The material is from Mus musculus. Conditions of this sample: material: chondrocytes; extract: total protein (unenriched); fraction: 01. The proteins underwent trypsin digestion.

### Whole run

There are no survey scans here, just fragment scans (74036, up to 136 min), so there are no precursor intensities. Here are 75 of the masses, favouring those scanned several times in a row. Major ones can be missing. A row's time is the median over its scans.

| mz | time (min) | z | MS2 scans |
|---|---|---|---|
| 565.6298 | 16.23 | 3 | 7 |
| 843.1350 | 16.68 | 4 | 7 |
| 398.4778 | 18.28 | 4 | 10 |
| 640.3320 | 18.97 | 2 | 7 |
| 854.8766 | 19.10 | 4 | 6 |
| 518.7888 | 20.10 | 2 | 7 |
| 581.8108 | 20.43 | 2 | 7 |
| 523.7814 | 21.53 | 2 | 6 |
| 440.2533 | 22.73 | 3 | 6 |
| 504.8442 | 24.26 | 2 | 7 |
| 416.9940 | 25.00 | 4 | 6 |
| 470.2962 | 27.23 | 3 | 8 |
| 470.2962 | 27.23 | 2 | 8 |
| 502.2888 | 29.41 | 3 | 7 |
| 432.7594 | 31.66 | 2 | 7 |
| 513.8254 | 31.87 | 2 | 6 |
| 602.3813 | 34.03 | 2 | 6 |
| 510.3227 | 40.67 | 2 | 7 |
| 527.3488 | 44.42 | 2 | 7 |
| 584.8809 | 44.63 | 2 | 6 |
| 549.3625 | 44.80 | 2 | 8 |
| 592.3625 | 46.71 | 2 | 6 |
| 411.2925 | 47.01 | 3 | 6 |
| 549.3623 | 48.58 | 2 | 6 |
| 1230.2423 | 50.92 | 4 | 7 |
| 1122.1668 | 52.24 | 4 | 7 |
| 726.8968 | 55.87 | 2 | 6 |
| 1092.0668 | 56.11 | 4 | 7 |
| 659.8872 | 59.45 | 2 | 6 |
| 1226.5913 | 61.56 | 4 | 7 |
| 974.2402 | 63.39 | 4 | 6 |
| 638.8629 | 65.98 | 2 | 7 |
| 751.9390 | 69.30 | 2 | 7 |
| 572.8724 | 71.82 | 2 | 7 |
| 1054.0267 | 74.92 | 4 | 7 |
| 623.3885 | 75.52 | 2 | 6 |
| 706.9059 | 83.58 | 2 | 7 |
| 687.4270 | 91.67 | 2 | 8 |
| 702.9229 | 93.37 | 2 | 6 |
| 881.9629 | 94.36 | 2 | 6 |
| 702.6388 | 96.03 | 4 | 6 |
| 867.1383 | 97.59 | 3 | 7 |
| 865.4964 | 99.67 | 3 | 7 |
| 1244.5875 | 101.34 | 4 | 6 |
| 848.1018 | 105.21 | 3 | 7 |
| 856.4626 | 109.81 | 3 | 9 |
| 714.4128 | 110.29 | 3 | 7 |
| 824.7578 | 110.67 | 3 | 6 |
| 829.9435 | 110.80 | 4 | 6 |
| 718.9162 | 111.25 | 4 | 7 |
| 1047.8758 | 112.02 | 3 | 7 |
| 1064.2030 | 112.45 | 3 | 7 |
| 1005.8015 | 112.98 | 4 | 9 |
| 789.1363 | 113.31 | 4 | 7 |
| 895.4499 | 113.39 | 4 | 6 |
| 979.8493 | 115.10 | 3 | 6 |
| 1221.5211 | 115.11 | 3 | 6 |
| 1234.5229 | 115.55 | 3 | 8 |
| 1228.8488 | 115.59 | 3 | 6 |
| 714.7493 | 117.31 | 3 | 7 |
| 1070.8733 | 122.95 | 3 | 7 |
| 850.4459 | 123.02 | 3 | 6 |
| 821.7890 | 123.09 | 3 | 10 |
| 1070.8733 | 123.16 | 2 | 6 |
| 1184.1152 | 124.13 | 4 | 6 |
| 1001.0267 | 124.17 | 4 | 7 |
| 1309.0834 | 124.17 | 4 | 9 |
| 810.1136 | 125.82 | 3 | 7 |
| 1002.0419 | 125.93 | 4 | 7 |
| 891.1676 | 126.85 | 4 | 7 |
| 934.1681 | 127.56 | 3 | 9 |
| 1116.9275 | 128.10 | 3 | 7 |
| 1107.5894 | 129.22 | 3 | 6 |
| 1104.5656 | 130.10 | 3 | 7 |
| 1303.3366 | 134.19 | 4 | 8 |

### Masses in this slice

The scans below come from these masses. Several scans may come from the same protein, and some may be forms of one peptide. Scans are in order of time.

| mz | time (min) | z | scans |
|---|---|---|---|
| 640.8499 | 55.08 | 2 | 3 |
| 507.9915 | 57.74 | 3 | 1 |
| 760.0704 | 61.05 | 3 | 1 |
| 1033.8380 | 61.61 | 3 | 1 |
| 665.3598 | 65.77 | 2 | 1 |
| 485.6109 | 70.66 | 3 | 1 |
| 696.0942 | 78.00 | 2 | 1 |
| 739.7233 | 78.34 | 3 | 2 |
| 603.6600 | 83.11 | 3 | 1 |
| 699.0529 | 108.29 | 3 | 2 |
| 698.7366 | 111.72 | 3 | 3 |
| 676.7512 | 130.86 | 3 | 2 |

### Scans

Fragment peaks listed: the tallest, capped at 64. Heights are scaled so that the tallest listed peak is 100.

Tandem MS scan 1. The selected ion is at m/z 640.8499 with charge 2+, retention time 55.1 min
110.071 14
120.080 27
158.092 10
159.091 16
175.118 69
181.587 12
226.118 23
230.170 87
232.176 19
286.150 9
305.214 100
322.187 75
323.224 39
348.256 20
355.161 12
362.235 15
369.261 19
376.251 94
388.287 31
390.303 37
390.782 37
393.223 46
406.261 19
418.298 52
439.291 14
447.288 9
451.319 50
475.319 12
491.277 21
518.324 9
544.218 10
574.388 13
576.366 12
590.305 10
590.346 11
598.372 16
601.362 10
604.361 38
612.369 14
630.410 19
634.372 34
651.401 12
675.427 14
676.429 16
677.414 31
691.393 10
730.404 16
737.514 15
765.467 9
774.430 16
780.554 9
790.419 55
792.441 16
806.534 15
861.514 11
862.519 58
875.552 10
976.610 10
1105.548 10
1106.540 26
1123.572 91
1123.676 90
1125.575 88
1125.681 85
Assigned peaks: {"tag ion": 305.214, "b1": 376.251, "y1": 175.118, "y6": 790.419, "b2": 491.277, "a1": 348.256, "b5": 792.441, "immonium W": 159.091, "b5-H2O": 774.430, "b3": 590.346, "y1-NH3": 158.092, "b4": 691.393, "y4": 590.305, "y2-NH3": 286.150}
Assignment: [+304.2071]-ADVTTWQR (0.99)
Source protein: Nucleolar protein 14 (Nop14, Q8R3N1)

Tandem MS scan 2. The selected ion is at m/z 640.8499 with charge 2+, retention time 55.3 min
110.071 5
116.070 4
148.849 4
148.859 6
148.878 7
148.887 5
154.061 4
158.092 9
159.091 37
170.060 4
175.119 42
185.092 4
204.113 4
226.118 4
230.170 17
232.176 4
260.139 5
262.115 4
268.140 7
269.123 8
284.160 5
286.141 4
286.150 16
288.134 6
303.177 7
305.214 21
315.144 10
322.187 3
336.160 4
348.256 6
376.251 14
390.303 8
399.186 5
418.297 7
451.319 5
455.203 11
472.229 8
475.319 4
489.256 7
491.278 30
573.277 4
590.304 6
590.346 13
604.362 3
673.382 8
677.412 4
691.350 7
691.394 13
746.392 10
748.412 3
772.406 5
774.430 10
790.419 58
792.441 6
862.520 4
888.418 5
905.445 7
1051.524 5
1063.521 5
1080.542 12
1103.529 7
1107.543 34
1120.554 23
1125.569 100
Same precursor as scan 1 and at about the same time. Shared peaks include that scan's b1, b2, b3, b4, b5, y1, y4 and y6.
Assigned peaks: {"y6": 790.419, "y1": 175.119, "immonium W": 159.091, "b2": 491.278, "tag ion": 305.214, "y2-NH3": 286.150, "b1": 376.251, "b4": 691.394, "b3": 590.346, "b5-H2O": 774.430, "internal WQ": 315.144, "y1-NH3": 158.092, "y3-NH3": 472.229, "b4-H2O": 673.382, "y3": 489.256, "y7": 905.445, "y5": 691.350, "y2": 303.177, "a1": 348.256, "b5": 792.441, "internal TW": 288.134, "y4": 590.304, "y7-NH3": 888.418, "y6-H2O": 772.406, "internal TW-CO": 260.139, "y4-NH3": 573.277}
Assignment: [+304.2071]-ADVTTWQR (0.99)
Source protein: Nucleolar protein 14 (Nop14, Q8R3N1)

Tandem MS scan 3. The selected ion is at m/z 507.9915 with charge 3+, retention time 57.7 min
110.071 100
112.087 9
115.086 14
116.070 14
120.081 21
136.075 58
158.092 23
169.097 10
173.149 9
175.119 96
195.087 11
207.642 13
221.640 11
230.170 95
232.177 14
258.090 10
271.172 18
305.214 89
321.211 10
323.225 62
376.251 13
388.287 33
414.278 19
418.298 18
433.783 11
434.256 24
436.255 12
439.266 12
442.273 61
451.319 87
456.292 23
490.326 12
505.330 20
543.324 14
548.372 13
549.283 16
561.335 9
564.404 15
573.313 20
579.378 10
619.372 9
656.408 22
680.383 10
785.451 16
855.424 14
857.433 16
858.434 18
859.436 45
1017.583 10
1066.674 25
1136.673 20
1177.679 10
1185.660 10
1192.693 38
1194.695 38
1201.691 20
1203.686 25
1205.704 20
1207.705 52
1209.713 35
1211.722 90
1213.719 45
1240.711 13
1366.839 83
Assigned peaks: {"y1": 175.119, "tag ion": 305.214, "b4": 1066.674, "y4": 456.292, "y1-NH3": 158.092, "y6": 656.408, "y7": 785.451, "y5": 543.324, "b3^2": 490.326, "y4-NH3": 439.266, "b2^2": 433.783, "immonium R-NH3": 112.087}
Assignment: [+304.2071]-K[+304.2071]ELSPALR (0.90)
Source protein: Midasin (Mdn1, A2ANY6)

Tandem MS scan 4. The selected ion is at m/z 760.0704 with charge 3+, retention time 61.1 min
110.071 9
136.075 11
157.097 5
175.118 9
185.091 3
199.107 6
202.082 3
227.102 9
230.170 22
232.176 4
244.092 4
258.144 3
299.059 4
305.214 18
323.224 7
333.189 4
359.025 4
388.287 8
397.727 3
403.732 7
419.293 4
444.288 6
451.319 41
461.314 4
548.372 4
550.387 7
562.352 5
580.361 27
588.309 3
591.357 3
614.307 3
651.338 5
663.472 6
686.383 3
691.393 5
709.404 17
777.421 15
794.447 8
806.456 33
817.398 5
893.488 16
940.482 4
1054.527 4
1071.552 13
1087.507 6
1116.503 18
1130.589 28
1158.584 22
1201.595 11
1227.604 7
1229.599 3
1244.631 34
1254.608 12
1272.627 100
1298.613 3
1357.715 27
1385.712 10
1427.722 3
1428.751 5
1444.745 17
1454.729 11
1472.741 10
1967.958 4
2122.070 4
Assigned peaks: {"b8": 1272.627, "y1": 451.319, "a8": 1244.631, "y4": 806.456, "a7": 1130.589, "a9": 1357.715, "y2": 580.361, "b7": 1158.584, "tag ion": 305.214, "y3": 709.404, "a10": 1444.745, "y5": 893.488, "b4-NH3": 777.421, "b6": 1071.552, "b8-H2O": 1254.608, "immonium Y": 136.075, "b10-H2O": 1454.729, "b10": 1472.741, "b9": 1385.712, "internal PE": 227.102, "b4": 794.447, "y4^2": 403.732, "internal PE-CO": 199.107, "y2-H2O": 562.352, "internal SP-CO": 157.097, "y3-H2O": 691.393, "b6-NH3": 1054.527, "b5-NH3": 940.482, "b1": 461.314, "b2-NH3": 591.357, "b4^2": 397.727, "internal SP": 185.091, "internal NS": 202.082}
Assignment: [+304.2071]-RFGEYNSNISPEEK[+304.2071] (0.99)
Source protein: Nucleolar protein 14 (Nop14, Q8R3N1)

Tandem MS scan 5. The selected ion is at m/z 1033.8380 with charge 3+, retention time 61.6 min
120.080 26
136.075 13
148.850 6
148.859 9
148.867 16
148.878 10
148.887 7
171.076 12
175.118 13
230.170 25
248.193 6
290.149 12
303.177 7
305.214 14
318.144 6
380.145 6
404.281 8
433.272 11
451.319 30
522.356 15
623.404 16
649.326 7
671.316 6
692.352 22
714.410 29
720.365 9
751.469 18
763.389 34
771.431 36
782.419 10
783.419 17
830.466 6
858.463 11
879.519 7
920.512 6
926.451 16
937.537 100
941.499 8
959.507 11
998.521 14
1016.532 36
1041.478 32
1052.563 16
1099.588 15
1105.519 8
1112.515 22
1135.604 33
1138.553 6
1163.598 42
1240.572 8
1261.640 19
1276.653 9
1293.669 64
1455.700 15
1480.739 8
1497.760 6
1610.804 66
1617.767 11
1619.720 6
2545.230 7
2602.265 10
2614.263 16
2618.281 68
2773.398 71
Assigned peaks: {"y9-NH3": 1293.669, "b5": 763.389, "b7": 1041.478, "y1": 451.319, "b8": 1112.515, "b4": 692.352, "y4": 751.469, "b6": 926.451, "y3": 623.404, "y2": 522.356, "tag ion": 305.214, "immonium Y": 136.075, "b1": 433.272, "b9": 1240.572, "y5": 879.519, "b12": 1619.720, "internal TYD": 380.145}
Assignment: [+304.2071]-QGSDAYDAQTYDVASSEQQQTAK[+304.2071] (0.99)
Source protein: Midasin (Mdn1, A2ANY6)

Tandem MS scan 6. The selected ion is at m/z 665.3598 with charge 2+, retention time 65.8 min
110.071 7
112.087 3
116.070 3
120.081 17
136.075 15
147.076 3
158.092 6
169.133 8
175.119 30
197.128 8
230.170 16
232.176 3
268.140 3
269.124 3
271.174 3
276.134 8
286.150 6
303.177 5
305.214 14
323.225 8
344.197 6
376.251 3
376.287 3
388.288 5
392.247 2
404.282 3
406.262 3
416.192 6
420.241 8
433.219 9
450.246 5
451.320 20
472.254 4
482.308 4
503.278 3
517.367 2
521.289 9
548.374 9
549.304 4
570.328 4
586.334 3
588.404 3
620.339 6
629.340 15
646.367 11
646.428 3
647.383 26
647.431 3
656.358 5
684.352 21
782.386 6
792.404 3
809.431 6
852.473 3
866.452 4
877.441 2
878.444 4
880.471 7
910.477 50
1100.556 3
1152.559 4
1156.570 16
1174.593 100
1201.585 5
Assigned peaks: {"y7": 910.477, "y1": 175.119, "b3": 684.352, "immonium F": 120.081, "y5-NH3": 629.340, "immonium Y": 136.075, "tag ion": 305.214, "y5": 646.367, "b2": 521.289, "y3-NH3": 433.219, "internal PV": 197.128, "internal FQ": 276.134, "b1": 420.241, "internal PV-CO": 169.133, "b5": 880.471, "y2-NH3": 286.150, "y6": 809.431, "internal PVF": 344.197, "y1-NH3": 158.092, "precursor-H2O^2": 656.358, "y2": 303.177, "y3": 450.246, "internal PVFQ": 472.254, "y6-NH3": 792.404, "immonium R-NH3": 112.087, "b2-H2O": 503.278, "a5": 852.473, "a1": 392.247}
Assignment: [+304.2071]-DTYPVFQR (0.99)
Source protein: Midasin (Mdn1, A2ANY6)

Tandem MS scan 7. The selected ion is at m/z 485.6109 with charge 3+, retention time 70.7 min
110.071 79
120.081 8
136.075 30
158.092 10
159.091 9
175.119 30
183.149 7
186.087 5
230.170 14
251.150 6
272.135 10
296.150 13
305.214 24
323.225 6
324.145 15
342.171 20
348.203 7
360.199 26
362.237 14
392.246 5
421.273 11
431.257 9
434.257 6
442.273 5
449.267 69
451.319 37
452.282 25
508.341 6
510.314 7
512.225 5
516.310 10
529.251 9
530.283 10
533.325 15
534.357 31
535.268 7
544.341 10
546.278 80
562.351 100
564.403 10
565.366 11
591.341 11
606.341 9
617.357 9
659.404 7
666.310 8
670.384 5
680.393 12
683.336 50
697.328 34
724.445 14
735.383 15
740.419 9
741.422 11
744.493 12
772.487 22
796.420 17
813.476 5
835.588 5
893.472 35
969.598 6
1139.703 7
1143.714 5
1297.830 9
Assigned peaks: {"b3": 562.351, "y4": 546.278, "immonium H": 110.071, "b2": 449.267, "y5": 683.336, "y7": 893.472, "a3": 534.357, "y1": 175.119, "y3": 360.199, "tag ion": 305.214, "b5": 772.487, "y5^2": 342.171, "y6": 796.420, "internal HW": 324.145, "b1": 362.237, "internal HW-CO": 296.150, "a5": 744.493, "a2": 421.273, "b3-H2O": 544.341, "y1-NH3": 158.092, "y2-NH3": 272.135, "b2-H2O": 431.257, "immonium W": 159.091, "y4-NH3": 529.251, "y5-NH3": 666.310, "internal PLH": 348.203, "b4": 659.404, "internal LH": 251.150, "internal AN": 186.087}
Assignment: [+304.2071]-GSLPLHWANR (0.99)
Source protein: Nucleolar protein 14 (Nop14, Q8R3N1)

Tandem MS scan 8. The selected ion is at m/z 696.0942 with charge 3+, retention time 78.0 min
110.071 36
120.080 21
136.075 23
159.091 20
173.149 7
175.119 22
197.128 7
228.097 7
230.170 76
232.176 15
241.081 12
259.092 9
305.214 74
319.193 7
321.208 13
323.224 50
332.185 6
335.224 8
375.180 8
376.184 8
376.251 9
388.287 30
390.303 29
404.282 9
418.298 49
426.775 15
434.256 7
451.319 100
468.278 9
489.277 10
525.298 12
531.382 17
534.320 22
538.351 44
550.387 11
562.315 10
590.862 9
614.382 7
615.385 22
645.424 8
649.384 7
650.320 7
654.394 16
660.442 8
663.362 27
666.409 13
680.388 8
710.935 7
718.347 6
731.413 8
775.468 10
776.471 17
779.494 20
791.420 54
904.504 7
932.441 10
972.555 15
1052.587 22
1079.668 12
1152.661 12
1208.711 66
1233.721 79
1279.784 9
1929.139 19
Assigned peaks: {"y1": 451.319, "tag ion": 305.214, "b5": 1208.711, "y2": 538.351, "y4": 779.494, "b6^2": 654.394, "b2^2": 426.775, "y3": 666.409, "b4": 1079.668, "b7^2": 710.935, "y3-NH3": 649.384}
Assignment: [+304.2071]-K[+304.2071]DLNEVLQSK[+304.2071] (0.99)
Source protein: Midasin (Mdn1, A2ANY6)

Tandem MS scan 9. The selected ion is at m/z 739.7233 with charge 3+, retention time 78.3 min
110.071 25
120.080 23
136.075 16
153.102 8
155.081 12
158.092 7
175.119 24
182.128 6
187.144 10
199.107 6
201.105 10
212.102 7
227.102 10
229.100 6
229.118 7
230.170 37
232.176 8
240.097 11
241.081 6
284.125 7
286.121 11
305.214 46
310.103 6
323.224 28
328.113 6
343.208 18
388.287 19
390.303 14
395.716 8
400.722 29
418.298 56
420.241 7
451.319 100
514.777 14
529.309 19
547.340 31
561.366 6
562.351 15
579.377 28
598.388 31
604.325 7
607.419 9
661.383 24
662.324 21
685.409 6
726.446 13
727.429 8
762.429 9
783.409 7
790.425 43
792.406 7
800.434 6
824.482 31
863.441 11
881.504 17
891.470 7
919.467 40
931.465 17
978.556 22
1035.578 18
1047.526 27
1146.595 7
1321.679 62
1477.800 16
Assigned peaks: {"y1": 451.319, "b1": 418.298, "tag ion": 305.214, "b4": 790.425, "b5": 919.467, "b2": 547.340, "y2": 579.377, "b6": 1047.526, "b3": 661.383, "immonium F": 120.080, "y2-NH3": 562.351, "a1": 390.303, "y3": 726.446, "a4": 762.429, "b7": 1146.595, "a5": 891.470, "y2-H2O": 561.366}
Assignment: [+304.2071]-IENEEQVEDTFQK[+304.2071] (0.99)
Source protein: Midasin (Mdn1, A2ANY6)

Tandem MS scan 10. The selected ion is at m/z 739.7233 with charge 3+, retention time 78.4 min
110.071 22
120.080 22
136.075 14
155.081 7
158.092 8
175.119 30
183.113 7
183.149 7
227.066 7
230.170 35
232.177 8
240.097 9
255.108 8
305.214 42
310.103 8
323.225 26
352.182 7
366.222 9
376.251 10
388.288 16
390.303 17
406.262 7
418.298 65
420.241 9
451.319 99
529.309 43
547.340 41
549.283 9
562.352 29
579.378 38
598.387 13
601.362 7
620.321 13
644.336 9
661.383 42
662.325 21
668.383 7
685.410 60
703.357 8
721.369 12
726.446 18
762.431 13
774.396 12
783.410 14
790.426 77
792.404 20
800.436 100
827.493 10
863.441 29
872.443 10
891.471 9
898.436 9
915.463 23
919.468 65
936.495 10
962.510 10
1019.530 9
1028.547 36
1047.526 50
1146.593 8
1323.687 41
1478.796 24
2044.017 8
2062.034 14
Same precursor as scan 9 and at about the same time. Shared peaks include that scan's b3, b4, b5, b6, b7, y1, y2 and y3.
Assigned peaks: {"y1": 451.319, "b4": 790.426, "b5": 919.468, "b1": 418.298, "b6": 1047.526, "b3": 661.383, "tag ion": 305.214, "b2": 547.340, "y2": 579.378, "y2-NH3": 562.352, "immonium F": 120.080, "y3": 726.446, "a1": 390.303, "a4": 762.431, "y4": 827.493, "a6": 1019.530, "a5": 891.471, "b7": 1146.593}
Assignment: [+304.2071]-IENEEQVEDTFQK[+304.2071] (0.99)
Source protein: Midasin (Mdn1, A2ANY6)

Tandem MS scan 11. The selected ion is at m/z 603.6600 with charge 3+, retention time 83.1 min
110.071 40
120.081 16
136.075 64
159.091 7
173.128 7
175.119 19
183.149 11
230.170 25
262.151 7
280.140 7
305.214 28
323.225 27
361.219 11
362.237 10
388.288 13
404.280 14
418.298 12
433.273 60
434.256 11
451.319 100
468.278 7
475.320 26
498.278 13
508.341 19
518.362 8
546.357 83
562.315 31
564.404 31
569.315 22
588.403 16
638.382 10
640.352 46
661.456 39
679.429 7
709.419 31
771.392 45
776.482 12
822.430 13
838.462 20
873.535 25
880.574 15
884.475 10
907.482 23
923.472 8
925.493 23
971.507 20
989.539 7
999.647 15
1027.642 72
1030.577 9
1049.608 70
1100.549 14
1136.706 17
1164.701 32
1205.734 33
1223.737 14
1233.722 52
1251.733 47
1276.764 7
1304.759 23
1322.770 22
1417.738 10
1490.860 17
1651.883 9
Assigned peaks: {"b2": 546.357, "immonium Y": 136.075, "b1": 433.273, "y6": 640.352, "y7": 771.392, "immonium H": 110.071, "b3": 709.419, "tag ion": 305.214, "b5-H2O": 907.482, "b5": 925.493, "y5": 569.315, "y9": 971.507, "b4": 838.462, "y1": 175.119, "y10": 1100.549, "y4": 498.278, "y3": 361.219, "y8": 884.475, "a2": 518.362, "internal AAH": 280.140, "y2": 262.151}
Assignment: [+304.2071]-QLYESLMAAHVSR (0.99)
Source protein: Protein MIX23 (Mix23, Q8R3Q6)
Probable co-eluting peptide: [+304.2071]-EQPYLPPDIK[+304.2071] (3+), giving y1 451.319, b2 562.315, y2 564.404, y3 679.429, y4 776.482, b4 822.430, y5 873.535

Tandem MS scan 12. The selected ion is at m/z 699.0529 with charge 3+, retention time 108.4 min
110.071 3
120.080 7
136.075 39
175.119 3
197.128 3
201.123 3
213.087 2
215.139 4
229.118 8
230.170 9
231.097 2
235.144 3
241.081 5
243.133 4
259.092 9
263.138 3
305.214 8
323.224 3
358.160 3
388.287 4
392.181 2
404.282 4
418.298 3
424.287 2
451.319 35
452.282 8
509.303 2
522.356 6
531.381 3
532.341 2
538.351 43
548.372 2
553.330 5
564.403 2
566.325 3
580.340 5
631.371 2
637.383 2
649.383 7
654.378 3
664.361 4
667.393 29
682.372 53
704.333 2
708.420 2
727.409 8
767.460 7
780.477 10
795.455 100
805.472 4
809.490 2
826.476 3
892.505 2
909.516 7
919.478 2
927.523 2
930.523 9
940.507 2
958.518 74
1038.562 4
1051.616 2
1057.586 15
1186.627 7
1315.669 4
Assigned peaks: {"b4": 795.455, "b5": 958.518, "b3": 682.372, "y2": 538.351, "immonium Y": 136.075, "y1": 451.319, "y3": 667.393, "b6": 1057.586, "y4": 780.477, "internal EE": 259.092, "a5": 930.523, "internal VE": 229.118, "b1": 452.282, "tag ion": 305.214, "immonium F": 120.080, "a4": 767.460, "y3-H2O": 649.383, "y5": 909.516, "b7": 1186.627, "b2": 553.330, "internal EE-H2O": 241.081, "internal EL-CO": 215.139, "b8": 1315.669, "b3-H2O": 664.361, "y6": 1038.562, "internal EL": 243.133, "internal VE-CO": 201.123, "internal YV-CO": 235.144, "internal YV": 263.138, "internal VEE": 358.160, "a3": 654.378, "b5-H2O": 940.507, "internal TE": 231.097, "internal YVE": 392.181, "a1": 424.287, "internal TE-H2O": 213.087}
Assignment: [+304.2071]-FTELYVEELESK[+304.2071] (0.99)
Source protein: Midasin (Mdn1, A2ANY6)

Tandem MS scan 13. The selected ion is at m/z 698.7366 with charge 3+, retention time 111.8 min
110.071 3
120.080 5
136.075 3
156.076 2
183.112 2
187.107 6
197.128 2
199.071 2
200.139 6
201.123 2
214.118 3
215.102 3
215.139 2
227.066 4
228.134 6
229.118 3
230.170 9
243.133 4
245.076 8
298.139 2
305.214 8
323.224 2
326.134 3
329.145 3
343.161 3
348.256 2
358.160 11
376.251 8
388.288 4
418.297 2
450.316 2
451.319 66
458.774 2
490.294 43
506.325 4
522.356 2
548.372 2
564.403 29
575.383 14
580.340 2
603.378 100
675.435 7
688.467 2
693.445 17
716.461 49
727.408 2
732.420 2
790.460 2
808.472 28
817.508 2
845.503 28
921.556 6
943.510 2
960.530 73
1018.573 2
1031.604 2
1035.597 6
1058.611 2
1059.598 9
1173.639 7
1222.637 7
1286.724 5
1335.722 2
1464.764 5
Assigned peaks: {"b3": 603.378, "b6": 960.530, "y1": 451.319, "b4": 716.461, "b2": 490.294, "y2": 564.403, "y4": 808.472, "b5": 845.503, "y3": 693.445, "a3": 575.383, "internal LED": 358.160, "b7": 1059.598, "tag ion": 305.214, "b1": 376.251, "internal ED": 245.076, "y3-H2O": 675.435, "b8": 1173.639, "internal NI-CO": 200.139, "y6": 1035.597, "internal DV-CO": 187.107, "y5": 921.556, "internal NI": 228.134, "b9": 1286.724, "internal LE": 243.133, "internal ED-H2O": 227.066, "internal VN": 214.118, "internal NLD": 343.161, "internal DV": 215.102, "internal LD": 229.118, "internal DVN": 329.145, "internal LE-CO": 215.139, "y4-H2O": 790.460, "a4": 688.467, "b6-NH3": 943.510, "a7": 1031.604, "a1": 348.256, "a5": 817.508, "internal LD-CO": 201.123, "y6-NH3": 1018.573}
Assignment: [+304.2071]-ANILEDVNLDELK[+304.2071] (0.99)
Source protein: Midasin (Mdn1, A2ANY6)

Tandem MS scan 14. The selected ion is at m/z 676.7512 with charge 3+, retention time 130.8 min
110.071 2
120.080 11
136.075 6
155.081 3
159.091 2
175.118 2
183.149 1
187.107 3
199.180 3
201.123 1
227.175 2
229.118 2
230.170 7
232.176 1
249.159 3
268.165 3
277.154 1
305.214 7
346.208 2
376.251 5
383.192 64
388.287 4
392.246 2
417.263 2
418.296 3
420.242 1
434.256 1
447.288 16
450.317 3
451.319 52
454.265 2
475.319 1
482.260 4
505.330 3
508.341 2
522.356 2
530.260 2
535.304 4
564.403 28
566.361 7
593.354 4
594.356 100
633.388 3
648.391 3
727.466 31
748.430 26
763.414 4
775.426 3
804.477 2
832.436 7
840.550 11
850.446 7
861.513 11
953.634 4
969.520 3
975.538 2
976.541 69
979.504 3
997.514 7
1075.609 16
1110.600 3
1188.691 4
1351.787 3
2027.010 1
Assigned peaks: {"b3": 594.356, "b7": 976.541, "internal PGLD": 383.192, "y1": 451.319, "y3": 727.466, "y2": 564.403, "b5": 748.430, "b8": 1075.609, "b2": 447.288, "immonium F": 120.080, "y4": 840.550, "b6": 861.513, "tag ion": 305.214, "a3": 566.361, "immonium Y": 136.075, "b1": 376.251, "b9": 1188.691, "y5": 953.634, "internal PGLDV": 482.260, "internal IY-CO": 249.159, "internal PGL": 268.165, "internal PG": 155.081, "internal LI-CO": 199.180, "internal LI": 227.175, "internal LD": 229.118, "internal LD-CO": 201.123, "internal IY": 277.154}
Assignment: [+304.2071]-AAFPGLDVLIYLK[+304.2071] (0.99)
Source protein: Nucleolar protein 14 (Nop14, Q8R3N1)

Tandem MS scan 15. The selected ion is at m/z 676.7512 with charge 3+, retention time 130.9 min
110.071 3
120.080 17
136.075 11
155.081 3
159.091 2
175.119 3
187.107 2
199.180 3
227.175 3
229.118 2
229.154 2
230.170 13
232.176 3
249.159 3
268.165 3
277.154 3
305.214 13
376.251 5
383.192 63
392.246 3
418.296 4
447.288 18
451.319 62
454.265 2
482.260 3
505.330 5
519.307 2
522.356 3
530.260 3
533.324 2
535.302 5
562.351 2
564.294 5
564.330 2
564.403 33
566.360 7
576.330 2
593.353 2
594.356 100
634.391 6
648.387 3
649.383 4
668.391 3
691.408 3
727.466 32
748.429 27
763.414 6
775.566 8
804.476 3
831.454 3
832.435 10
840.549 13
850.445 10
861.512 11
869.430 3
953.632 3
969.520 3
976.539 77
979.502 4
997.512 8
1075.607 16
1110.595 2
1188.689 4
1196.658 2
The same precursor as scan 14 and at about the same time. Shared peaks include that scan's b7, b8, b9, y1, y2, y3, y4 and y5.
Assigned peaks: {"b3": 594.356, "b7": 976.539, "internal PGLD": 383.192, "y1": 451.319, "y2": 564.403, "y3": 727.466, "b5": 748.429, "b2": 447.288, "immonium F": 120.080, "b8": 1075.607, "y4": 840.549, "tag ion": 305.214, "b6": 861.512, "immonium Y": 136.075, "a3": 566.360, "b1": 376.251, "b9": 1188.689, "internal PGLDV": 482.260, "internal PGL": 268.165, "internal LI-CO": 199.180, "internal IY-CO": 249.159, "y5": 953.632, "b4": 691.408, "internal IY": 277.154, "internal PG": 155.081, "internal LI": 227.175, "internal LD": 229.118}
Assignment: [+304.2071]-AAFPGLDVLIYLK[+304.2071] (0.99)
Source protein: Nucleolar protein 14 (Nop14, Q8R3N1)

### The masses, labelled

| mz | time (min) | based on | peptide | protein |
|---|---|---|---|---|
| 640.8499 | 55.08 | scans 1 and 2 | [+304.2071]-ADVTTWQR | Nop14 |
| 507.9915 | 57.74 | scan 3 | [+304.2071]-K[+304.2071]ELSPALR | Mdn1 |
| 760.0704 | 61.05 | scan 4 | [+304.2071]-RFGEYNSNISPEEK[+304.2071] | Nop14 |
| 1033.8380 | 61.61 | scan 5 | [+304.2071]-QGSDAYDAQTYDVASSEQQQTAK[+304.2071] | Mdn1 |
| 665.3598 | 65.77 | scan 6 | [+304.2071]-DTYPVFQR | Mdn1 |
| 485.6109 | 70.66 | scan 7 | [+304.2071]-GSLPLHWANR | Nop14 |
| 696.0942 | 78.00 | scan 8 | [+304.2071]-K[+304.2071]DLNEVLQSK[+304.2071] | Mdn1 |
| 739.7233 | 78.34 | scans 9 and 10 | [+304.2071]-IENEEQVEDTFQK[+304.2071] | Mdn1 |
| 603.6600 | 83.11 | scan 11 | [+304.2071]-QLYESLMAAHVSR | Mix23 |
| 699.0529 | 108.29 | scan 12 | [+304.2071]-FTELYVEELESK[+304.2071] | Mdn1 |
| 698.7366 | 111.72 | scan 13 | [+304.2071]-ANILEDVNLDELK[+304.2071] | Mdn1 |
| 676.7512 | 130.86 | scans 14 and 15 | [+304.2071]-AAFPGLDVLIYLK[+304.2071] | Nop14 |

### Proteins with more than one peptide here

- Scans 1, 2, 4, 7, 14 and 15: 4 peptides of Nucleolar protein 14 (Nop14, Q8R3N1). These scans cover residues 87-100, 541-553 and 657-674 of its 860 residues.
- Scans 3, 5, 6, 8, 9, 10, 12 and 13: 7 peptides of Midasin (Mdn1, A2ANY6). These scans cover residues 118-125, 479-488, 898-909, 1525-1532, 2866-2878, 4689-4701 and 5147-5169 of its 5589 residues.